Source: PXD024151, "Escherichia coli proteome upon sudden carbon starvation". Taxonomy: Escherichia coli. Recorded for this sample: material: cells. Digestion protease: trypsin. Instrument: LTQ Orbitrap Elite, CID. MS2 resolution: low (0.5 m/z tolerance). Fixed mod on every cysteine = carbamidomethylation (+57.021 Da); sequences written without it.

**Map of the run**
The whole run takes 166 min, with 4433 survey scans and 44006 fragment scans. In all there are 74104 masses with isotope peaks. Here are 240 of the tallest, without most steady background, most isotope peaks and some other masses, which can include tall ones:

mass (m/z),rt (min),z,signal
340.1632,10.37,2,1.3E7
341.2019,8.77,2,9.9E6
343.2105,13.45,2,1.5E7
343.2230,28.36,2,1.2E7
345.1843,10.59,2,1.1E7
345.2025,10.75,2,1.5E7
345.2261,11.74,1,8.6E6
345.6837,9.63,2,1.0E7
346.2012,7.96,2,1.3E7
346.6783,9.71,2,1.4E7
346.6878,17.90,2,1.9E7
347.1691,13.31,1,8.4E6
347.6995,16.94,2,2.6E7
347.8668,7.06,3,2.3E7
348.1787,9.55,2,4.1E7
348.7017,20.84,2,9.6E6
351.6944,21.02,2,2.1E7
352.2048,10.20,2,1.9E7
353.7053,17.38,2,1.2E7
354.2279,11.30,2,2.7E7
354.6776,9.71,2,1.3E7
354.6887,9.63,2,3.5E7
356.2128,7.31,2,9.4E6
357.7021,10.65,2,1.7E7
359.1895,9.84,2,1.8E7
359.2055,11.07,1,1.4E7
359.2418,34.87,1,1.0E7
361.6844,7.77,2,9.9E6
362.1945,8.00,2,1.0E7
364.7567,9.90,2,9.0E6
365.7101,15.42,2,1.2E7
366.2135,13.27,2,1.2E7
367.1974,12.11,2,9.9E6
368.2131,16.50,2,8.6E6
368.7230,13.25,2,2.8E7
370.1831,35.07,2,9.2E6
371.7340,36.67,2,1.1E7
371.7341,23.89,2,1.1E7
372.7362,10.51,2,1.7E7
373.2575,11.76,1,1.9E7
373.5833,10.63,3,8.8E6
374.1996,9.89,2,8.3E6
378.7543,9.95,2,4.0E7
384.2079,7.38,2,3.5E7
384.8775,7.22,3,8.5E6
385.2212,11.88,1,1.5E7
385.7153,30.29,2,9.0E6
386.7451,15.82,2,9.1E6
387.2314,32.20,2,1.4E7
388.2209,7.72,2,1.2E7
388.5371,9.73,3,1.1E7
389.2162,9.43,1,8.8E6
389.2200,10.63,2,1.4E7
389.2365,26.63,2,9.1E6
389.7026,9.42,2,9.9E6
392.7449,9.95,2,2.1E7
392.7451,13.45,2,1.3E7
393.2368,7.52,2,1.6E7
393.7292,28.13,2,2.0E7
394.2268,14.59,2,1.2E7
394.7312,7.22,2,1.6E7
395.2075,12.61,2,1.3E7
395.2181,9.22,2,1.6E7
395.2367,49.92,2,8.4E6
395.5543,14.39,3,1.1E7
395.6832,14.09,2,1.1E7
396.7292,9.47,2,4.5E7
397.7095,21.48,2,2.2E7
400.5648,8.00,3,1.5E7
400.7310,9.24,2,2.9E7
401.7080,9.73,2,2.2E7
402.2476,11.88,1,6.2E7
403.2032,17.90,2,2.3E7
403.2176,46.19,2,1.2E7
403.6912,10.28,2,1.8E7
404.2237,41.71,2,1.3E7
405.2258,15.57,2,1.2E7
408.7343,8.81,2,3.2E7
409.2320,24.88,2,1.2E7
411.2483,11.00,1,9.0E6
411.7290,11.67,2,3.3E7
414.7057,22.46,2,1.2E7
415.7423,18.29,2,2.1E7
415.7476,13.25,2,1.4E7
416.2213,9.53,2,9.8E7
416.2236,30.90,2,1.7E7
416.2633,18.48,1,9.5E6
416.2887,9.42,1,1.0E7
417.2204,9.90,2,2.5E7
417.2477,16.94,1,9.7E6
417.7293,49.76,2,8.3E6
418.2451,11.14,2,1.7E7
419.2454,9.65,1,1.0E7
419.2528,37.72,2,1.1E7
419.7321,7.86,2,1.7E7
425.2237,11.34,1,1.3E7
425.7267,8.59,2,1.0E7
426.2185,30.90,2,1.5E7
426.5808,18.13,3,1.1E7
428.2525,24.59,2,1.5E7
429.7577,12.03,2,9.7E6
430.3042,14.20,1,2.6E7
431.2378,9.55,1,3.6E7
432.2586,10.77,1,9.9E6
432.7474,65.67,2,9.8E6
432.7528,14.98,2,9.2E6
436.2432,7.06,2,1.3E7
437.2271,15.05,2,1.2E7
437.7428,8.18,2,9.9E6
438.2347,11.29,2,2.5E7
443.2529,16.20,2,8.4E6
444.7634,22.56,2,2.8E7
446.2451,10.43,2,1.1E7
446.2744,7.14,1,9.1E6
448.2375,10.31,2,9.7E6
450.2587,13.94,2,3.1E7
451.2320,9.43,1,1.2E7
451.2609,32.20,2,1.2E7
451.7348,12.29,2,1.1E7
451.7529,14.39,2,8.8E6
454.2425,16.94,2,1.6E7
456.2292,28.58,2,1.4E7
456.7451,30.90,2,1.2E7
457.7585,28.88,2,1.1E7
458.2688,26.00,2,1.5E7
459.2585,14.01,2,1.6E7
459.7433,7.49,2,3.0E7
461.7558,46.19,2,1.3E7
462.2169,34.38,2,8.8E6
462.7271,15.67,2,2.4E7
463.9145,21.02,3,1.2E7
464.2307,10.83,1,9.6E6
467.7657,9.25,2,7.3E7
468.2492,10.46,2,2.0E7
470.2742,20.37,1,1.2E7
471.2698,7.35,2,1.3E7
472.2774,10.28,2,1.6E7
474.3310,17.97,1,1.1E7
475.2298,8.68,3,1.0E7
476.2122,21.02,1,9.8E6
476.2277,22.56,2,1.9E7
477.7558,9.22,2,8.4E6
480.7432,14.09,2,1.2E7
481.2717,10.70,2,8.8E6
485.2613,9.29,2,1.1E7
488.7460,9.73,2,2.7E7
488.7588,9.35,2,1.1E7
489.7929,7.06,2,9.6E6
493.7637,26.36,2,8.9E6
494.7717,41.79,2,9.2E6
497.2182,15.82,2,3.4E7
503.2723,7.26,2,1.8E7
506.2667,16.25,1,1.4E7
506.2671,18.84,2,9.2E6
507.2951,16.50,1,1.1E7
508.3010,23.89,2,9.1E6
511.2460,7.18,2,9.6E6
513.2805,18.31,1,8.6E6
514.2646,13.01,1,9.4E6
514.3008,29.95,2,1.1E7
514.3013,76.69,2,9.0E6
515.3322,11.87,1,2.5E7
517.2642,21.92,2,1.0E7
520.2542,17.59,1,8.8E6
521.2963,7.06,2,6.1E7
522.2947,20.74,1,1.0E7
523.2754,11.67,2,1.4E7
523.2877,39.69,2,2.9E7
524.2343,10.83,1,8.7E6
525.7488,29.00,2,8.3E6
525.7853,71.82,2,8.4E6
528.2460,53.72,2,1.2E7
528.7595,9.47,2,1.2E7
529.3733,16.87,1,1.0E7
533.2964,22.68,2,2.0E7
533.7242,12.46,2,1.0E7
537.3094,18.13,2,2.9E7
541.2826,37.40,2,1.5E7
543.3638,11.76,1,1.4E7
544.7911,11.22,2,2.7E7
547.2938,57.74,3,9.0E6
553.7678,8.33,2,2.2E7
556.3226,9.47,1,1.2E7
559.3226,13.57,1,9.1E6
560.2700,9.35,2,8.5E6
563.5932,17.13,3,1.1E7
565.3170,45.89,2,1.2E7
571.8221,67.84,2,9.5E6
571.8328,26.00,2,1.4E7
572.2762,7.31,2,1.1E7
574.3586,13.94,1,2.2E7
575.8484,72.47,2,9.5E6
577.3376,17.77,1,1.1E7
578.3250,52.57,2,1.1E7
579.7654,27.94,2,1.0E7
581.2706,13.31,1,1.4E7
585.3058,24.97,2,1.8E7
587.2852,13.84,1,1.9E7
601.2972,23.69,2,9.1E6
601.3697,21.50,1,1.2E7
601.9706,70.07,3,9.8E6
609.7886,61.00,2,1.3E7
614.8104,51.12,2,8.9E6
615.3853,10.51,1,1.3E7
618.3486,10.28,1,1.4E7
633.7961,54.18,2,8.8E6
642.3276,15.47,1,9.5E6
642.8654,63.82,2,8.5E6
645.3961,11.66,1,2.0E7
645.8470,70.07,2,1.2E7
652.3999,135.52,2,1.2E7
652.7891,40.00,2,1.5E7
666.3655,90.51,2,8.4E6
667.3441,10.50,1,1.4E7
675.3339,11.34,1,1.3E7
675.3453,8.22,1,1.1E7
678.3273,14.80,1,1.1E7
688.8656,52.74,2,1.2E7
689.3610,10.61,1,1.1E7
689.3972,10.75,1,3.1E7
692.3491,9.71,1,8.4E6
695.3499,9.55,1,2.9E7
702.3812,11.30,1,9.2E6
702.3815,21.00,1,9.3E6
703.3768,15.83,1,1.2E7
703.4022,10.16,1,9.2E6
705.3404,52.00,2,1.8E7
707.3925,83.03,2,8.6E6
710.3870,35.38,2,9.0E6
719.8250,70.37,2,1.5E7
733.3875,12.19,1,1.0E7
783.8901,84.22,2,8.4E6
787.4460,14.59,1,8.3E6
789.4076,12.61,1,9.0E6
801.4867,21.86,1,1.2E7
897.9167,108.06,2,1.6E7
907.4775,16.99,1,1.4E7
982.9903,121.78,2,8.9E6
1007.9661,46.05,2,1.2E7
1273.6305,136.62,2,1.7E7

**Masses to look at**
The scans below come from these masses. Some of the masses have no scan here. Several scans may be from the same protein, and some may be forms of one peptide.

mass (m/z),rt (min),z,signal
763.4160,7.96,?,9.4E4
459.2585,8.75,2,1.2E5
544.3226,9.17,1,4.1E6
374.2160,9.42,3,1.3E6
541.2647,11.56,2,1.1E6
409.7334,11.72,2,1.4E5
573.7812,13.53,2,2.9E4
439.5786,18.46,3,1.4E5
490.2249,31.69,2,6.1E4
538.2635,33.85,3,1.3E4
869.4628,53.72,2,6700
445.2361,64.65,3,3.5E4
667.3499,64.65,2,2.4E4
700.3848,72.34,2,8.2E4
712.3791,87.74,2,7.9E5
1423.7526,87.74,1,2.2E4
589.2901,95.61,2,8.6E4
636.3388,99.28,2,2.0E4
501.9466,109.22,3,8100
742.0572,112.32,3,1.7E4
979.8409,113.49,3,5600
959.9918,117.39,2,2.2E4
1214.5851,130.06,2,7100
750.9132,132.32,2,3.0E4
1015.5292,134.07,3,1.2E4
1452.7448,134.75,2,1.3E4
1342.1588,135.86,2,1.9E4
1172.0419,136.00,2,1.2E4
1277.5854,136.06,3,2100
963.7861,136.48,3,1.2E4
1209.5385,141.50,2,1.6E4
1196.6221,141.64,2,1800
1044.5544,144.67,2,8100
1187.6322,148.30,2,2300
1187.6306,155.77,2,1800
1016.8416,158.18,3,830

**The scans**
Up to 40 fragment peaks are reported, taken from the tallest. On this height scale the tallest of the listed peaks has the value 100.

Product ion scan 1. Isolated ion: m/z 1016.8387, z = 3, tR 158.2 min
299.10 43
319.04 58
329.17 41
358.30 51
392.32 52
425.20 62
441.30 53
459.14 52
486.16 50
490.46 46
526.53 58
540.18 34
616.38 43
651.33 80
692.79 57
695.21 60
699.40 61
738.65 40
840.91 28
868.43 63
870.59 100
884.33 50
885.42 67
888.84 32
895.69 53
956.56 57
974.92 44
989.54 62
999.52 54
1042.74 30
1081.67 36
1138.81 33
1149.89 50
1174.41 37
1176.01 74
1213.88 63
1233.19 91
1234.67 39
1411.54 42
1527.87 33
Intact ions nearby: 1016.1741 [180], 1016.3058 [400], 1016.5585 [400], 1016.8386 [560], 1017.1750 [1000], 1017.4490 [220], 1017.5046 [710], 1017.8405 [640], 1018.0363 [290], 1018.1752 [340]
Peak assignments:
1233.19: y22++
651.33: y17+++
1176.01: y21++
884.33: b9
299.10: b3
1411.54: y26++
ID: NIADAVNSVLTDTIADMSQDTSIHEFIK
Conf.: 0.85

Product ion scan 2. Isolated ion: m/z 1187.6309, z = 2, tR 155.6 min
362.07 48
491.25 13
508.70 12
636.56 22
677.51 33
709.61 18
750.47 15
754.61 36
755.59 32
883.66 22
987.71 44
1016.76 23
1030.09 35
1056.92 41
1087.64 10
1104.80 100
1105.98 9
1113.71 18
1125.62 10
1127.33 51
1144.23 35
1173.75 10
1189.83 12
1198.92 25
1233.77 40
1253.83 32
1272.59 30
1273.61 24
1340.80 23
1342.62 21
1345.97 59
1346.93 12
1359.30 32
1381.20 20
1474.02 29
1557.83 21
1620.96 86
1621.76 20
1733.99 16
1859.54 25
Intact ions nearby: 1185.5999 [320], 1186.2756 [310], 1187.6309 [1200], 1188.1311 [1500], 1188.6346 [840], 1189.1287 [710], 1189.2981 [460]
Peak assignments:
1620.96: y15
1345.97: y13
754.61: b8
677.51: y7
1253.83: b12-H2O
1474.02: y14
1016.76: y10
1340.80: b13-H2O
883.66: b9-H2O
1733.99: y16
491.25: y5
1346.93: y13 iso1
ID: IANASALLM[Oxidation]QLESPLESVMAAAK
Conf.: 0.90

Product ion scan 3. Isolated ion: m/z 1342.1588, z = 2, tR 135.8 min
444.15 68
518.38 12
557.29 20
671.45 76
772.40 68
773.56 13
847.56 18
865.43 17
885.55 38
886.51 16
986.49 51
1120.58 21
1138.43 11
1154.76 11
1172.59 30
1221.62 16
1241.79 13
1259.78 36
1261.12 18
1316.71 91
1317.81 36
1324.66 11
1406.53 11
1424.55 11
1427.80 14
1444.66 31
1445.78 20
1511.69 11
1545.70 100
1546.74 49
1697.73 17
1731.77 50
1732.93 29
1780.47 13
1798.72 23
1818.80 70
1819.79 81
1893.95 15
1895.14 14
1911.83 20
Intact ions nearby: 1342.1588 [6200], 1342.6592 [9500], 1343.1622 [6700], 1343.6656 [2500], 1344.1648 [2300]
Peak assignments:
1545.70: y15
1316.71: y13
1819.79: y17 iso1
671.45: y7
1818.80: y17
444.15: y4
772.40: y8
986.49: y10
1731.77: y16
1546.74: y15 iso1
885.55: y9
1259.78: y12
1317.81: y13 iso1
1444.66: y14
1172.59: y11
1732.93: y16 iso1
1798.72: b16
1120.58: b10-H2O
1445.78: y14 iso1
557.29: y5
1911.83: b17
1697.73: b15
865.43: b8
886.51: y9 iso1
1221.62: b11-H2O
1893.95: b17-H2O
1895.14: b17-H2O iso1
773.56: y8 iso1
1424.55: b13
1406.53: b13-H2O
1138.43: b10
1511.69: b14
ID: EVTTAEAYSWTQGSWTLTGGLPEAK
Conf.: 0.99

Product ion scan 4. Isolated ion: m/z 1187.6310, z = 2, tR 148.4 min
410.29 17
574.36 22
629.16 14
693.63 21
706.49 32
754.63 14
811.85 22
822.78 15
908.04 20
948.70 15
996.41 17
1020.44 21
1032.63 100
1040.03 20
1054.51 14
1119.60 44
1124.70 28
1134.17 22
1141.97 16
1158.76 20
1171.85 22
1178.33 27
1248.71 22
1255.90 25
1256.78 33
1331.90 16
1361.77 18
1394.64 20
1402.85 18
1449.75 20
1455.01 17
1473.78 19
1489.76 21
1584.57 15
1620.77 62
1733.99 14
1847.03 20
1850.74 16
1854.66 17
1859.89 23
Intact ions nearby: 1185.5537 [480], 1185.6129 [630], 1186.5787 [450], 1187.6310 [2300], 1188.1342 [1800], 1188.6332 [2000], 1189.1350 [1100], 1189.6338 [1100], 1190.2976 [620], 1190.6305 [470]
The same precursor as scan 2, but 7 min earlier. A modification may sit on another residue here, which would move the fragments between the two sites. Shared peaks include scan 2's b8, y15 and y16.
Peak assignments:
1032.63: y10
1620.77: y15
1119.60: y11
1248.71: y12
1489.76: y14
1847.03: y17
1361.77: y13
1733.99: y16
754.63: b8
ID: IANASALLMQLESPLESVM[Oxidation]AAAK
Conf.: 0.90

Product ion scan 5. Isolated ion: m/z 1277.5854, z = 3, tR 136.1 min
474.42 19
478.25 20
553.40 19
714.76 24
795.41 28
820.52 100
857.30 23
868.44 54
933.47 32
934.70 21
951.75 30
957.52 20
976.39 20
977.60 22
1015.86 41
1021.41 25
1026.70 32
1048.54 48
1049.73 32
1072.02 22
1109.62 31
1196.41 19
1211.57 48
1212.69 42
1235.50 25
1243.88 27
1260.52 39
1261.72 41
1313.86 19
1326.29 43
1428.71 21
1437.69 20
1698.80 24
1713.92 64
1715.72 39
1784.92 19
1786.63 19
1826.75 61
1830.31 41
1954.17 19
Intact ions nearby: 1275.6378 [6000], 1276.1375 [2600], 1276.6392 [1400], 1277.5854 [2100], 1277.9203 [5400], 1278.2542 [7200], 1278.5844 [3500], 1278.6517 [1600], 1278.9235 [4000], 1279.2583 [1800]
Peak assignments:
820.52: y8
1713.92: b15
1826.75: b16
1211.57: y11
1048.54: y10
1326.29: y12
1212.69: y11 iso1
933.47: y9
1049.73: y10 iso1
714.76: b13++
857.30: b15++
1428.71: b13
1437.69: y13-NH3
474.42: y4
1784.92: y16
ID: VVESNHPDYQSGDWVLGYSGWQDYDISSGDDLVK
Conf.: 0.90

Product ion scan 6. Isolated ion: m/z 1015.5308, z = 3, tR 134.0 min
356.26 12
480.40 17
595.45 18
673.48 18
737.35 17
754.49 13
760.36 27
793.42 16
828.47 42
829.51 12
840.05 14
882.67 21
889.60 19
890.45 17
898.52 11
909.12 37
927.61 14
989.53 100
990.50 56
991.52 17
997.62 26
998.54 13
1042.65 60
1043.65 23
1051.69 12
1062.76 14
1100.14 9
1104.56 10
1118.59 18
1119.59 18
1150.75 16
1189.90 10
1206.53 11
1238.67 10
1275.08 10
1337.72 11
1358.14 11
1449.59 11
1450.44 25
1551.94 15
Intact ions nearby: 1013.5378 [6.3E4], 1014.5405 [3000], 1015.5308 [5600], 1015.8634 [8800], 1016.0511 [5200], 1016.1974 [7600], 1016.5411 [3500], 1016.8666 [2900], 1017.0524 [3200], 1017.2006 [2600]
Peak assignments:
760.36: y7
997.62: b10
882.67: b9
889.60: y8
673.48: y6
1118.59: y11
793.42: b8-H2O
998.54: b10 iso1
754.49: b7
356.26: b3
1358.14: b26++
ID: NQIADLVGADPREIVFTSGATESDNLAIK
Conf.: 0.90

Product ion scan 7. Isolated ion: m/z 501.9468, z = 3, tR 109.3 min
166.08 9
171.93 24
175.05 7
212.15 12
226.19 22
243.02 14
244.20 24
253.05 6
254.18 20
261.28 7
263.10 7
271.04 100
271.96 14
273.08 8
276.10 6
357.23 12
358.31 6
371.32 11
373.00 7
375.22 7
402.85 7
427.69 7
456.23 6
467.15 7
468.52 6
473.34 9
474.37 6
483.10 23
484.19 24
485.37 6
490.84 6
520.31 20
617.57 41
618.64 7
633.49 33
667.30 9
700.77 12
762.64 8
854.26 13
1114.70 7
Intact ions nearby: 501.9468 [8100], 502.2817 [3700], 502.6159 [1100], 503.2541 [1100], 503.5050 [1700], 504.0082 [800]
Peak assignments:
271.04: b3
617.57: y10++
633.49: y5
484.19: b9-H2O++ or b9-NH3++
171.93: b2
244.20: y2
226.19: y2-H2O
520.31: y4
254.18: b3-NH3
243.02: a3
357.23: y3
473.34: b5
667.30: y11++
762.64: y6
456.23: b5-NH3
253.05: b3-H2O
ID: NGVSDRLELYLPK
Conf.: 0.99

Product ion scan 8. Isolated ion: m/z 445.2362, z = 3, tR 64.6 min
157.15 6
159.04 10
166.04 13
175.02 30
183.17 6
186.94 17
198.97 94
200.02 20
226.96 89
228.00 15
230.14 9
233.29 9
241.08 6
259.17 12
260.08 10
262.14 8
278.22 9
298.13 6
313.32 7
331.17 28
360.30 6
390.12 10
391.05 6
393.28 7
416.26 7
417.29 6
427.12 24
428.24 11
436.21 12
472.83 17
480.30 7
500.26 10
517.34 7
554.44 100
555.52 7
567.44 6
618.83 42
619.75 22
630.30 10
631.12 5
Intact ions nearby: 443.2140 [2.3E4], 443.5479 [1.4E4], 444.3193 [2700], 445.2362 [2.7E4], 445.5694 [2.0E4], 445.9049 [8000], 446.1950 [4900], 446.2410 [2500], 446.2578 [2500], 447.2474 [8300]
Peak assignments:
554.44: y9++
198.97: a2
226.96: b2
618.83: y10++
175.02: y1
331.17: y2
472.83: y8++
166.04: y2++
259.17: y4++
390.12: b3
630.30: y5
517.34: y4
ID: PEYNISLGERR
Conf.: 0.99

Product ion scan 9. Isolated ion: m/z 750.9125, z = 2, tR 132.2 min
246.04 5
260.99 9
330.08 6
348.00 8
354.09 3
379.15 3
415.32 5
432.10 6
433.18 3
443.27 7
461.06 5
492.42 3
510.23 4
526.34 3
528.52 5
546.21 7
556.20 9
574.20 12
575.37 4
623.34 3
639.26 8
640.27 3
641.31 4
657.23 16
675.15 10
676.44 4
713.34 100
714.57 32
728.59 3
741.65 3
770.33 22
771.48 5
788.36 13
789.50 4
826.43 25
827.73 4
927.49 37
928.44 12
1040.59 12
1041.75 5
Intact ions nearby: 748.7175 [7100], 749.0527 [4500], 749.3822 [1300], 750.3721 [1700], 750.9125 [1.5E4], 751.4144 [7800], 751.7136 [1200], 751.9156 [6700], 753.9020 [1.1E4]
Peak assignments:
713.34: y7
927.49: y9
826.43: y8
770.33: b7-H2O
657.23: b6-H2O
788.36: b7
928.44: y9 iso1
574.20: b5
1040.59: y10
675.15: b6
260.99: b2
556.20: b5-H2O
348.00: b3
546.21: a5
432.10: y4
330.08: b3-H2O
461.06: b4
1041.75: y10 iso1
246.04: y2
771.48: b7-H2O iso1
789.50: b7 iso1
575.37: b5 iso1
ID: MESLLTLPLAGEAR
Conf.: 0.99

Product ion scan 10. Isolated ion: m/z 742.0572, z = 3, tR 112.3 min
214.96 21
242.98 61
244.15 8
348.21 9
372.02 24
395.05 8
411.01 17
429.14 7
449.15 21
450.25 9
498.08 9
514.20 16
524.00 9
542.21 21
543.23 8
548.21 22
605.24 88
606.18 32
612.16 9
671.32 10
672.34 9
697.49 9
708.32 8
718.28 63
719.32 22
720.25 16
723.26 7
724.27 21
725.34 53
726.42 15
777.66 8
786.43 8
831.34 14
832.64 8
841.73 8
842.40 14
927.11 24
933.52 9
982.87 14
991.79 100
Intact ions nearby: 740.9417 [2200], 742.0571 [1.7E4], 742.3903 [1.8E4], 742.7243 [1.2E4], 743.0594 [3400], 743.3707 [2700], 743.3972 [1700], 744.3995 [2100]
Peak assignments:
991.79: y20++
605.24: y7
718.28: y8
242.98: b2
606.18: y7 iso1
372.02: b3
927.11: y19++
548.21: y6
719.32: y8 iso1
449.15: y5
542.21: b5
214.96: a2 or b4++
411.01: b4-H2O
514.20: a5 or b10++
842.40: y17++
831.34: y9
671.32: b6
348.21: y4
697.49: b13++
777.66: y16++
786.43: b7
543.23: b5 iso1
429.14: b4
ID: LEEGLEDGLAHQTLLGVTGSGK
Conf.: 0.99

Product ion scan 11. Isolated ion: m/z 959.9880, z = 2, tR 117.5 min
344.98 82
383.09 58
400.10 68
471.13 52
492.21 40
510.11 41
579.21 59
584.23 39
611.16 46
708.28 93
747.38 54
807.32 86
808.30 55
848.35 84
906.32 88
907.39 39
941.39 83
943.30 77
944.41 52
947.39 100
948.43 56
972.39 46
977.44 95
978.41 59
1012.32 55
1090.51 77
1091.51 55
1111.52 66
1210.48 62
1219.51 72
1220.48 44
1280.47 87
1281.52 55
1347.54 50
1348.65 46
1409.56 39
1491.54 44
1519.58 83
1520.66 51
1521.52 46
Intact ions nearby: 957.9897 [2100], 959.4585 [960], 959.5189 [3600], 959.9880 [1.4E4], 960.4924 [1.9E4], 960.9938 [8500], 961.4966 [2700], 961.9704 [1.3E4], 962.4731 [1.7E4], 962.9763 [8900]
Peak assignments:
947.39: y8
1280.47: y11
848.35: y7
1519.58: b13
400.10: y3
948.43: y8 iso1
1281.52: y11 iso1
747.38: y6
471.13: y4
1520.66: b13 iso1
972.39: b8
611.16: a5
510.11: b4
492.21: b4-H2O
1409.56: y12
584.23: y5
ID: [Gln->pyro-Glu]-QLEREGFEVTYLAPQR
Conf.: 0.99

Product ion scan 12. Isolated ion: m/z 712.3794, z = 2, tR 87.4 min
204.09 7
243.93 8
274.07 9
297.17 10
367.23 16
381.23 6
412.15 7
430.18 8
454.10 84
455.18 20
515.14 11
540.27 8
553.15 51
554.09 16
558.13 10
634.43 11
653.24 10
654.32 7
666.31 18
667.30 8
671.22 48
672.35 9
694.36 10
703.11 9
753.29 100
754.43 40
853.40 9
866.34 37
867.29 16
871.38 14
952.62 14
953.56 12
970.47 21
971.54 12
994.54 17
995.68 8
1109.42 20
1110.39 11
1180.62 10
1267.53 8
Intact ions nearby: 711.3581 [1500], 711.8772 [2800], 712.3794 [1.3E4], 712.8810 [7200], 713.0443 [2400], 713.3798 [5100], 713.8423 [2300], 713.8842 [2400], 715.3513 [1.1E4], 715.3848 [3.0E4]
Peak assignments:
753.29: y7
454.10: y4
553.15: y5
671.22: b7
754.43: y7 iso1
866.34: y8
970.47: b10
1109.42: y10
455.18: y4 iso1
666.31: y6
994.54: y9
867.29: y8 iso1
367.23: y3
554.09: y5 iso1
871.38: b9
971.54: b10 iso1
1110.39: y10 iso1
634.43: y12++
653.24: b7-H2O
558.13: b6
1180.62: y11
297.17: b4-H2O
853.40: b9-H2O
672.35: b7 iso1
703.11: parent-H2O++
995.68: y9 iso1
430.18: b5
667.30: y6 iso1
243.93: b3
1267.53: y12
540.27: b6-H2O
412.15: b5-H2O
204.09: y2
ID: GVSADQISIVSYGK
Conf.: 0.99

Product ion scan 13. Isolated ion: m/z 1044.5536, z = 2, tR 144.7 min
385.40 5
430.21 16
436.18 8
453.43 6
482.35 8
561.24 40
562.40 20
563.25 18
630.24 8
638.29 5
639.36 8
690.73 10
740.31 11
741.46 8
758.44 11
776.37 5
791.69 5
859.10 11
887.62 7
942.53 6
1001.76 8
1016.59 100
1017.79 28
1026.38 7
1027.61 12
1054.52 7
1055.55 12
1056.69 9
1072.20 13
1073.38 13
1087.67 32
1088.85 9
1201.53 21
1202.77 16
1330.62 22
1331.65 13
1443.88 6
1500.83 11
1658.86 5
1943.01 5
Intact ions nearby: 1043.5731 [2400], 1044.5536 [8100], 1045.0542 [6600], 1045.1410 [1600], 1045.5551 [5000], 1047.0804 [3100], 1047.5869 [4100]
Peak assignments:
1016.59: y9
1087.67: y10
1330.62: y12
1201.53: y11
430.21: y4
1331.65: y12 iso1
1072.20: b10
1055.55: b10-NH3
740.31: b7-H2O
859.10: y16++
1500.83: y14
758.44: b7
690.73: y6
1088.85: y10 iso1
1056.69: b10-NH3 iso1
1054.52: b10-H2O
887.62: b8
1443.88: y13
1658.86: b15
791.69: y7
ID: EEITDGLENAPQTFIGLLK
Conf.: 0.99

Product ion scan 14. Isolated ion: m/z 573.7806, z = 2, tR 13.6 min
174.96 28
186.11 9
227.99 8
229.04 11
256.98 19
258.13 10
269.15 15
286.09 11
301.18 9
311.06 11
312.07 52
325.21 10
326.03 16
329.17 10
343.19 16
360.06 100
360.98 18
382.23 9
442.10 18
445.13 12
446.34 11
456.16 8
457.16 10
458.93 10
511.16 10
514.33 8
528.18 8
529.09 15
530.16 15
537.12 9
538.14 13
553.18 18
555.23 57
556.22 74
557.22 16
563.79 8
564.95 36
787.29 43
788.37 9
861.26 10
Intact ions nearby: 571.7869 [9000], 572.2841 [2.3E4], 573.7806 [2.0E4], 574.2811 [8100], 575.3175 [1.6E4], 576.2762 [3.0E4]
Peak assignments:
360.06: y3
787.29: b7
564.95: parent-H2O++
174.96: y1
553.18: b5-H2O
360.98: y3 iso1
343.19: b3
326.03: b3-NH3
269.15: b2-NH3
286.09: b2
325.21: b3-H2O
457.16: y4-H2O
861.26: y8
788.37: b7 iso1
456.16: b4
ID: ERGLDTDANR
Conf.: 0.95

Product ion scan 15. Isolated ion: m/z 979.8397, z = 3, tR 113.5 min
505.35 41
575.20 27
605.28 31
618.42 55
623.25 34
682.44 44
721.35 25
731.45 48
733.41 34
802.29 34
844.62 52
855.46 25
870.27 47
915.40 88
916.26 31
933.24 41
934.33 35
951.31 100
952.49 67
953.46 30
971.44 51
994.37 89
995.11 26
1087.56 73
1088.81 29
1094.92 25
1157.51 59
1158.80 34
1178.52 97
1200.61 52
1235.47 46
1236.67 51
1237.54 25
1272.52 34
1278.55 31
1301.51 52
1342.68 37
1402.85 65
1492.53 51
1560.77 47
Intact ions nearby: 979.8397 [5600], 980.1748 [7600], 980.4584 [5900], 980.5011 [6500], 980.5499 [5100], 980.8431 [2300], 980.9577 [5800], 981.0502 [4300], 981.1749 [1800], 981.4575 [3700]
Peak assignments:
951.31: b8
994.37: y19++
952.49: b8 iso1
618.42: y12++
844.62: y16++
1235.47: y12
623.25: b5
605.28: b5-H2O
ID: ETTQYQSIPMAPQLNPSHAGGVITLQR
Conf.: 0.60

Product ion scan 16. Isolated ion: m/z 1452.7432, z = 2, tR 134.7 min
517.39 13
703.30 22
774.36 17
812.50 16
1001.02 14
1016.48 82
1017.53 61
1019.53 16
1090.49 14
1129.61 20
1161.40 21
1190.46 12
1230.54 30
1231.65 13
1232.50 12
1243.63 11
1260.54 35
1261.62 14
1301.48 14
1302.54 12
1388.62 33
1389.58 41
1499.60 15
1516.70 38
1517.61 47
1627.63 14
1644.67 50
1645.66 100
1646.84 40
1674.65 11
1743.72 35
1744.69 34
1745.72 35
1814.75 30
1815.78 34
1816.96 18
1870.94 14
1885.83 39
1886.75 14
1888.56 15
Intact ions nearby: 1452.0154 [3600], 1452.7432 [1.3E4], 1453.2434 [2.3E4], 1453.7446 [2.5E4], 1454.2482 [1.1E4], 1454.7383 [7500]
Peak assignments:
1016.48: y8
1017.53: y8 iso1
1644.67: y14
1885.83: y17
1516.70: y13
1743.72: y15
1260.54: b13
1815.78: y16 iso1
1744.69: y15 iso1
1388.62: y12 or b14
1230.54: y10
1814.75: y16
703.30: y5
1161.40: b12
1129.61: y9
774.36: y6
1019.53: b10
1499.60: b15-NH3
1090.49: b11
1261.62: b13 iso1
1301.48: y11
1870.94: b19-H2O
1886.75: y17 iso1
1231.65: y10 iso1
517.39: y4
1302.54: y11 iso1
1674.65: b17
1243.63: b13-NH3
ID: FASGSQAEQLAAVQQSATINQAWQTLR
Conf.: 0.99

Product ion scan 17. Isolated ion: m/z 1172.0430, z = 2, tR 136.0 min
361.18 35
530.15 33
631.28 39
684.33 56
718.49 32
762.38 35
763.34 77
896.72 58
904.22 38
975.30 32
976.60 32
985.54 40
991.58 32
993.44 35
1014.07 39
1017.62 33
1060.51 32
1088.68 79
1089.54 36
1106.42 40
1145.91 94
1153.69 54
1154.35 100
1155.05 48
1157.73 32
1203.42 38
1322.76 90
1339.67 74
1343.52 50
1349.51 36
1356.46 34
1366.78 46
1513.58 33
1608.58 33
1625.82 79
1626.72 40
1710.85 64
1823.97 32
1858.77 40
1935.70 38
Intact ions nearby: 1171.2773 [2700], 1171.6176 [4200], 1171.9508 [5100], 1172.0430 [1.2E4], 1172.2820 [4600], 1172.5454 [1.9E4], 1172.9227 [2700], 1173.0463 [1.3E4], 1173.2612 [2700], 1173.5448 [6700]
Peak assignments: no ion series assigned
ID: none found

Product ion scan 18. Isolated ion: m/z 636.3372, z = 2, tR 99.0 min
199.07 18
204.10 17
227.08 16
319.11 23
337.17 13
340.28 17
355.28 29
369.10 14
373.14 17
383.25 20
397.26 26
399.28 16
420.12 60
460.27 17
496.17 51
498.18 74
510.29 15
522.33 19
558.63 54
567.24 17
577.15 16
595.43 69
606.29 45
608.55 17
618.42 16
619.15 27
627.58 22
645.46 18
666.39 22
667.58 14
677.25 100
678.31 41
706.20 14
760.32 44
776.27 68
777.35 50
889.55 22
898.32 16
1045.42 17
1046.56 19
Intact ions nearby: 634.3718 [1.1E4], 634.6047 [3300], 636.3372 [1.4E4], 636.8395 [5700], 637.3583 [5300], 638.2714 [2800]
Peak assignments:
677.25: y6
595.43: b6
776.27: y7
420.12: y4
558.63: y10++
496.17: b5
606.29: y5
678.31: y6 iso1
355.28: a4
319.11: y3
666.39: b7
627.58: parent-H2O++
889.55: y8
383.25: b4
204.10: y2
ID: VGPELVAWTDGK
Conf.: 0.99

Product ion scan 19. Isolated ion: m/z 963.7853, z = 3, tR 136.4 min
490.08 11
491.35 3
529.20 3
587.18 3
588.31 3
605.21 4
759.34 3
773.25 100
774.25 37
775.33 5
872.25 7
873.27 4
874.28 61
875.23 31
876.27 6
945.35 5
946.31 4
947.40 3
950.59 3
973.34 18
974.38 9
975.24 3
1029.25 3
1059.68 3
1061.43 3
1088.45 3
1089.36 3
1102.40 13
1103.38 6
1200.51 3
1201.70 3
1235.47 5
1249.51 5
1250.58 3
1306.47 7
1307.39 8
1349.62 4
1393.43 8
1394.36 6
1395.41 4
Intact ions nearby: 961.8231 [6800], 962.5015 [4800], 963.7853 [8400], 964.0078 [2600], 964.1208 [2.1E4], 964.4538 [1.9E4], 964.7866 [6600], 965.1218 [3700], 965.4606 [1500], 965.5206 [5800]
Peak assignments:
773.25: y6 or b7
874.28: y7
875.23: y7 iso1
973.34: y8 or b9
1102.40: y9
490.08: y3
1393.43: y12
872.25: b8
1306.47: y11
1394.36: y12 iso1
1103.38: y9 iso1
945.35: a9
1235.47: b11
1249.51: y10
873.27: b8 iso1
605.21: y4
1088.45: b10
1250.58: y10 iso1
ID: LTEKDGEVTDFNFSGFEVTPADWER
Conf.: 0.99

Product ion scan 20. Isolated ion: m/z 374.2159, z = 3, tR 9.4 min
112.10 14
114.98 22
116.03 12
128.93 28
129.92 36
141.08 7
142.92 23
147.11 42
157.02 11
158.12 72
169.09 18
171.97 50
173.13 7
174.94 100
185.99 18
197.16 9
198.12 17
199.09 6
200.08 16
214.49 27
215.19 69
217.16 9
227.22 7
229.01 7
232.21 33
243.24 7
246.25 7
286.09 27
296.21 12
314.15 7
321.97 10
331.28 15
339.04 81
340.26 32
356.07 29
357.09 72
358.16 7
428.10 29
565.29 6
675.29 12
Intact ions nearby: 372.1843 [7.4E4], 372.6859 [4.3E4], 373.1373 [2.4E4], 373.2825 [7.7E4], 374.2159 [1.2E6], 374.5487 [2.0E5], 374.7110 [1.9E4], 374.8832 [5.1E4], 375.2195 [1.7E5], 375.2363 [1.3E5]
Peak assignments:
174.94: y1
158.12: a2 or b3++
232.21: y2
428.10: y4 or b4
214.49: y4++ or b4++
185.99: b2
331.28: y3
675.29: b6-H2O
157.02: y1-H2O
314.15: y3-NH3
565.29: y5
ID: ANEIKHPVGR
Conf.: 0.99

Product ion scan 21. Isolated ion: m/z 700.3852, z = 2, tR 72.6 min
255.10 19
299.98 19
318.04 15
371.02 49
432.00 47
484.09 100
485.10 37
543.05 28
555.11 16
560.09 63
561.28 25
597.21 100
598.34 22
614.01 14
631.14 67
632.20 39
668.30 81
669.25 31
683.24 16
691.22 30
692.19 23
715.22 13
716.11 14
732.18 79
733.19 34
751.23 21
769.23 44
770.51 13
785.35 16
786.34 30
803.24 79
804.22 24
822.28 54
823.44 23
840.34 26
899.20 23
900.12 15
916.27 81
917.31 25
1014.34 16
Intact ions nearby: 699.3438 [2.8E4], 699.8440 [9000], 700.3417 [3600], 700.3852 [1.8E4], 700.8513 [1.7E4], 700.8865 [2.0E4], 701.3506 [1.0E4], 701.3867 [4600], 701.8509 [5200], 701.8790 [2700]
Peak assignments:
484.09: b5
597.21: b6
916.27: y9
668.30: b7
732.18: y7
803.24: y8
631.14: y6
560.09: y5
822.28: b9-H2O
371.02: b4
432.00: y4
769.23: b8
485.10: b5 iso1
733.19: y7 iso1
669.25: b7 iso1
691.22: parent-H2O++
543.05: y5-NH3
840.34: b9
917.31: y9 iso1
561.28: y5 iso1
804.22: y8 iso1
899.20: y9-NH3
823.44: b9-H2O iso1
598.34: b6 iso1
751.23: b8-H2O
299.98: b3
318.04: y3
900.12: y9-NH3 iso1
715.22: y7-NH3
ID: ADIAIIATAQNGNK
Conf.: 0.99

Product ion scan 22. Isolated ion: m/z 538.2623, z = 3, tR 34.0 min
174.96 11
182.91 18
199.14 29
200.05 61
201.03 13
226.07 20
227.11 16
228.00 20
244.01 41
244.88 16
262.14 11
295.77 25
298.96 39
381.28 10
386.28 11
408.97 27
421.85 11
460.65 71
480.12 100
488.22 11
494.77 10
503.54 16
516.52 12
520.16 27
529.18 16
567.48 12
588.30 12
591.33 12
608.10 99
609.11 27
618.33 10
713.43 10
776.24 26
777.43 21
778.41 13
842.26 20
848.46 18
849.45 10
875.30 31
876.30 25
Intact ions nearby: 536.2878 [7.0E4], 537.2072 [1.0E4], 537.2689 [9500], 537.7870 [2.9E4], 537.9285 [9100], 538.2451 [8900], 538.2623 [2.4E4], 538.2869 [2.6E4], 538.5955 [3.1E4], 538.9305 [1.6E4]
Peak assignments:
480.12: y4
608.10: y5
244.01: y2-H2O
408.97: y3
609.11: y5 iso1
842.26: b7
567.48: b9++
386.28: y6++
262.14: y2
421.85: b7++
174.96: y1
ID: LLKDENEYQAM[Oxidation]SR
Conf.: 0.99

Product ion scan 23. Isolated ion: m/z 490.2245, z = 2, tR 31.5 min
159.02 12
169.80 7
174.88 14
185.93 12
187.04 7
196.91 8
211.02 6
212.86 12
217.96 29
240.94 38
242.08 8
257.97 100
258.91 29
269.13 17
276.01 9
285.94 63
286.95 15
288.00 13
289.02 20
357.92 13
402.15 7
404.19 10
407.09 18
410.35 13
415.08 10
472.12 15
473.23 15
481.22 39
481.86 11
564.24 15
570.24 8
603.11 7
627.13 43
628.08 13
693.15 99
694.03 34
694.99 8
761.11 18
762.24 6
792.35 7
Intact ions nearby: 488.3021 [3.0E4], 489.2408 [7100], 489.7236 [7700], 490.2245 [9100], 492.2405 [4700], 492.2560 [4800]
Peak assignments: no ion series assigned
ID: unidentified

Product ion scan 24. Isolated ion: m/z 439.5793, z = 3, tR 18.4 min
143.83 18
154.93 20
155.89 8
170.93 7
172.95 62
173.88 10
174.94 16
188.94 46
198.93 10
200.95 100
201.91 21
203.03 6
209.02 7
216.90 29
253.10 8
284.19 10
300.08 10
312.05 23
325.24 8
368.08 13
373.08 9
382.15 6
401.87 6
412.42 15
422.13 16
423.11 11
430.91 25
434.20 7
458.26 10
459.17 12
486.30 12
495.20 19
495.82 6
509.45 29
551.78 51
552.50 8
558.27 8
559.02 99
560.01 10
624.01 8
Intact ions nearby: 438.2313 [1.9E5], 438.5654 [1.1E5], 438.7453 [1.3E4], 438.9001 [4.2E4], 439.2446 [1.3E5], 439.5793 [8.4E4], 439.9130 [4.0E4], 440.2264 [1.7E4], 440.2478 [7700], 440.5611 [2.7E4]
Peak assignments:
200.95: b2
559.02: y11++
172.95: a2
174.94: y1
459.17: y4
ID: ISTVAEGVTNGIR
Conf.: 0.60

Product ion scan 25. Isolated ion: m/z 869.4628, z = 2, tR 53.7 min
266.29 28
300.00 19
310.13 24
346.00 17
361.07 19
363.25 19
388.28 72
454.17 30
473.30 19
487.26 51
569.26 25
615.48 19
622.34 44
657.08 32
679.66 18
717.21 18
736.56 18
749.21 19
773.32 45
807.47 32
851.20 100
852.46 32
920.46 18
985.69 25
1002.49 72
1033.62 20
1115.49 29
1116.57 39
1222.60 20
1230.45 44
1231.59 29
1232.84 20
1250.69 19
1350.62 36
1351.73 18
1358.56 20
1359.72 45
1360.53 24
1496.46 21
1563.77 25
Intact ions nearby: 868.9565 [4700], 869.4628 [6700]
Peak assignments:
1002.49: y9
487.26: y4
773.32: y7
622.34: b5
1230.45: y11
1115.49: y10
1231.59: y11 iso1
1358.56: y12
1222.60: a11
615.48: y5 or y11++
1250.69: b11
361.07: b3-H2O
717.21: b6-H2O
679.66: y12++
ID: LQHQDLQTSAQQIAR at M+1
Conf.: 0.99

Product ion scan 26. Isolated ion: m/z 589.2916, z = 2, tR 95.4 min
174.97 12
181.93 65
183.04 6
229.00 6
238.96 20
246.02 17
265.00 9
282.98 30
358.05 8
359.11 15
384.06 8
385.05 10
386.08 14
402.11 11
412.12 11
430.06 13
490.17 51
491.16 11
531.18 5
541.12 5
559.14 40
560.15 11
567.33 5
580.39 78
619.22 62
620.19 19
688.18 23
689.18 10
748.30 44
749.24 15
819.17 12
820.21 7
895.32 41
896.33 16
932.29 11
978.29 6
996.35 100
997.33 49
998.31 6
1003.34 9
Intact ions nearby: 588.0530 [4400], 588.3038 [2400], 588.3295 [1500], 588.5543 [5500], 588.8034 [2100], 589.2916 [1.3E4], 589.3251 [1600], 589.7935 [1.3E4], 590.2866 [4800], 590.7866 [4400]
Peak assignments:
580.39: parent-H2O++
619.22: y5
748.30: y6
895.32: y7
559.14: b5
282.98: b3
620.19: y5 iso1
246.02: y2
896.33: y7 iso1
749.24: y6 iso1
430.06: b4
174.97: y1
932.29: b8
560.15: b5 iso1
402.11: a4
412.12: b4-H2O
265.00: b3-H2O
1003.34: b9
229.00: y2-NH3
531.18: a5
541.12: b5-H2O
ID: QGPM[Oxidation]EIYPAR
Conf.: 0.95

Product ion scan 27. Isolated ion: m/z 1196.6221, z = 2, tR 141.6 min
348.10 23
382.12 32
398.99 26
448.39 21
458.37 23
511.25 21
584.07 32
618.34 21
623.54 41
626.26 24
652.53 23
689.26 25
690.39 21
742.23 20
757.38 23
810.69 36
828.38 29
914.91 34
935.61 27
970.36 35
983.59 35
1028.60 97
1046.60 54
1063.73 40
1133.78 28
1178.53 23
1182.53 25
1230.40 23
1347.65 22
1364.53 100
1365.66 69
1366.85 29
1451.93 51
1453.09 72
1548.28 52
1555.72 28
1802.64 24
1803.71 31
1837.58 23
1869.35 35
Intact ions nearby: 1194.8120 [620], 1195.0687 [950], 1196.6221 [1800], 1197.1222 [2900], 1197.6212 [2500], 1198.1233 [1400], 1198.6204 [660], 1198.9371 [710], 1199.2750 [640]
Peak assignments:
1364.53: y14
1028.60: b10
1365.66: y14 iso1
1451.93: y15
1063.73: y11
1803.71: b17 iso1
828.38: b8
1182.53: b12
689.26: y8
1802.64: b17
626.26: b6-H2O
757.38: b7
458.37: b4
348.10: y4
1347.65: y14-NH3
511.25: b5-H2O
ID: NIETADLALSPGFNFLVGANGSGK
Conf.: 0.90

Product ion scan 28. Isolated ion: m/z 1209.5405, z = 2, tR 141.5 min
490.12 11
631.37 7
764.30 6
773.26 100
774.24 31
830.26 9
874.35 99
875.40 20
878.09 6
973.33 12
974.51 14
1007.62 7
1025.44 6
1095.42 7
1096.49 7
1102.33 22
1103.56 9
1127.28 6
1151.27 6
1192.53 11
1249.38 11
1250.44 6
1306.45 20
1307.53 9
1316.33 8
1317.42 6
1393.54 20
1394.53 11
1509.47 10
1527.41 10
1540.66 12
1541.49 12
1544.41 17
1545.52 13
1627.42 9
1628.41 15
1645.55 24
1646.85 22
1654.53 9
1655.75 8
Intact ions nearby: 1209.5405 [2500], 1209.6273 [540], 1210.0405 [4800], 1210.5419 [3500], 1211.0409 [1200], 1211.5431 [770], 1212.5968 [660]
Relative to scan 19, the neutral mass is about 471.27 Da lighter. Recurring here: that scan's y3, y7, y9, y10, y11 and y12. Moved by the same mass: that scan's b11 to 764.30 (b7 here).
Peak assignments:
773.26: y6
874.35: y7
774.24: y6 iso1
1645.55: b15
1102.33: y9
1306.45: y11
1393.54: y12
875.40: y7 iso1
1544.41: b14
1545.52: b14 iso1
1541.49: y13 iso1
1540.66: y13
973.33: y8
490.12: y3
1249.38: y10
1394.53: y12 iso1
1527.41: b14-NH3
1654.53: y14
1307.53: y11 iso1
1316.33: b12
1095.42: b10-NH3
764.30: b7
1250.44: y10 iso1
1025.44: b9
878.09: b8
1151.27: b11-H2O
1317.42: b12 iso1
ID: DGEVTDFNFSGFEVTPADWER
Conf.: 0.99

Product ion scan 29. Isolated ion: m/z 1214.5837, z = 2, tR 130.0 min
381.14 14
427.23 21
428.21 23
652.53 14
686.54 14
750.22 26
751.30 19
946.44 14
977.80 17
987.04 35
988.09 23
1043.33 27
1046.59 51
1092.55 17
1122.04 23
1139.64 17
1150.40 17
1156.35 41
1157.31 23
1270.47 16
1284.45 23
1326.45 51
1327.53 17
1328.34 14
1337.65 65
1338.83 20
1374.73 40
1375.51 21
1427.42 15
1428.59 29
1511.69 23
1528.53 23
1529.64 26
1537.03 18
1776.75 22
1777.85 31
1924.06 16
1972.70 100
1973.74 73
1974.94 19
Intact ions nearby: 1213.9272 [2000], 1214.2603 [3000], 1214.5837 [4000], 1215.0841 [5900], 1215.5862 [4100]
Peak assignments:
1972.70: y17
1973.74: y17 iso1
1326.45: y11
1156.35: y9
987.04: y17++
750.22: y6
1529.64: y13 iso1
428.21: a5
1157.31: y9 iso1
1528.53: y13
1776.75: y15
1327.53: y11 iso1
1427.42: y12
ID: GELGVPVTFTTGLNYENMSENR
Conf.: 0.90

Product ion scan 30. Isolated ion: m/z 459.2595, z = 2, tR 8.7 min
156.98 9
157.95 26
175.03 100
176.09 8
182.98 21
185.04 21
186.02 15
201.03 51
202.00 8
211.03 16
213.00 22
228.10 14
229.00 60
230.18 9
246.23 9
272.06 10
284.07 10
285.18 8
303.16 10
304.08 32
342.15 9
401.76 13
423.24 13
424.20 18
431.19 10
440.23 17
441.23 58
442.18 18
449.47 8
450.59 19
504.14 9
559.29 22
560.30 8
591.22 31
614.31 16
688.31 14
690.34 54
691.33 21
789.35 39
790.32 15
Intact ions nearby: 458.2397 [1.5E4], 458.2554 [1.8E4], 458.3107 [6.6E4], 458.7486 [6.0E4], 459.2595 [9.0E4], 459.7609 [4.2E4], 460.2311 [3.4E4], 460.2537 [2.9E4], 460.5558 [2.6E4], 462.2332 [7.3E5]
Peak assignments:
175.03: y1
690.34: y6
789.35: y7
304.08: y2
591.22: y5
691.33: y6 iso1
211.03: b2-NH3
614.31: b6
790.32: y7 iso1
228.10: b2
156.98: y1-H2O
504.14: y4
ID: KVVSAEER
Conf.: 0.99

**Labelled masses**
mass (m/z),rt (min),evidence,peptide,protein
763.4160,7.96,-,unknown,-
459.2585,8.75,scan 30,KVVSAEER,rep
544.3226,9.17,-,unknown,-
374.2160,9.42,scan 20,ANEIKHPVGR,queE
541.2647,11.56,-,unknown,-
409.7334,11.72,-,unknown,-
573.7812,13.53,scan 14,ERGLDTDANR,ybjL
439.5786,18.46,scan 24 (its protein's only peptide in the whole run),ISTVAEGVTNGIR (uncertain),"espD, if the peptide is right (rests on one peptide)"
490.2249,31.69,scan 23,unknown,-
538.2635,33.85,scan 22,LLKDENEYQAM[Oxidation]SR,wecB
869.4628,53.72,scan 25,LQHQDLQTSAQQIAR at M+1,ybjL
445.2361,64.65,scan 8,PEYNISLGERR,pal
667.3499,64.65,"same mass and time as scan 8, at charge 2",PEYNISLGERR,pal
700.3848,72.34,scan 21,ADIAIIATAQNGNK,yajG
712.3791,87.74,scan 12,GVSADQISIVSYGK,pal
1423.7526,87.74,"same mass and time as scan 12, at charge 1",GVSADQISIVSYGK,pal
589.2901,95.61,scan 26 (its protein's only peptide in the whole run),QGPM[Oxidation]EIYPAR,yehI (rests on one peptide)
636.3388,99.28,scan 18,VGPELVAWTDGK,ybjL
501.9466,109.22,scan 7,NGVSDRLELYLPK,prmA
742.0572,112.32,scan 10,LEEGLEDGLAHQTLLGVTGSGK,uvrB
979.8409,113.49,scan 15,ETTQYQSIPMAPQLNPSHAGGVITLQR (uncertain),"pqqU, if the peptide is right"
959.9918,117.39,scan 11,[Gln->pyro-Glu]-QLEREGFEVTYLAPQR,iscS
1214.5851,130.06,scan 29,GELGVPVTFTTGLNYENMSENR,pqqU
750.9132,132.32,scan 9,MESLLTLPLAGEAR,cpdA
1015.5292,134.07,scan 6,NQIADLVGADPREIVFTSGATESDNLAIK,iscS
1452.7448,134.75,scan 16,FASGSQAEQLAAVQQSATINQAWQTLR,hscB
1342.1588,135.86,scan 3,EVTTAEAYSWTQGSWTLTGGLPEAK,carA
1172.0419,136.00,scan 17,unknown,-
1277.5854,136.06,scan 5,VVESNHPDYQSGDWVLGYSGWQDYDISSGDDLVK,curA
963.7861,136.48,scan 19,LTEKDGEVTDFNFSGFEVTPADWER,fruK
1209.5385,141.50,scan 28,DGEVTDFNFSGFEVTPADWER,fruK
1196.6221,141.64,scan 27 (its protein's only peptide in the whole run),NIETADLALSPGFNFLVGANGSGK,recF (rests on one peptide)
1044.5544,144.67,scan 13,EEITDGLENAPQTFIGLLK,curA
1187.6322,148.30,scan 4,IANASALLMQLESPLESVM[Oxidation]AAAK,rbsK
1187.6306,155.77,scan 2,IANASALLM[Oxidation]QLESPLESVMAAAK,rbsK
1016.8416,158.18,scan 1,NIADAVNSVLTDTIADMSQDTSIHEFIK,yajG

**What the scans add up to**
- Scans 1 and 21: 2 peptides of Uncharacterized lipoprotein YajG (yajG, P0ADA5). These scans cover residues 127-140 and 161-188 of its 192 residues.
- Scans 5 and 13: 2 peptides of NADPH-dependent curcumin reductase (curA, P76113). These scans cover residues 82-115 and 312-330 of its 345 residues.
- Scans 6 and 11: 2 peptides of Cysteine desulfurase IscS (iscS, P0A6B9). These scans cover residues 56-84 and 113-128 of its 404 residues.
- Scans 8 and 12: 2 peptides of Peptidoglycan-associated lipoprotein (pal, P0A913). These scans cover residues 115-125 and 137-150 of its 173 residues.
- Scans 14, 18 and 25: 3 peptides of Putative transport protein YbjL (ybjL, P60871). These scans cover residues 184-208 and 220-231 of its 561 residues.
- Scans 19 and 28: 2 peptides of 1-phosphofructokinase (fruK, P0AEX1). These scans cover residues 96-120 of its 312 residues.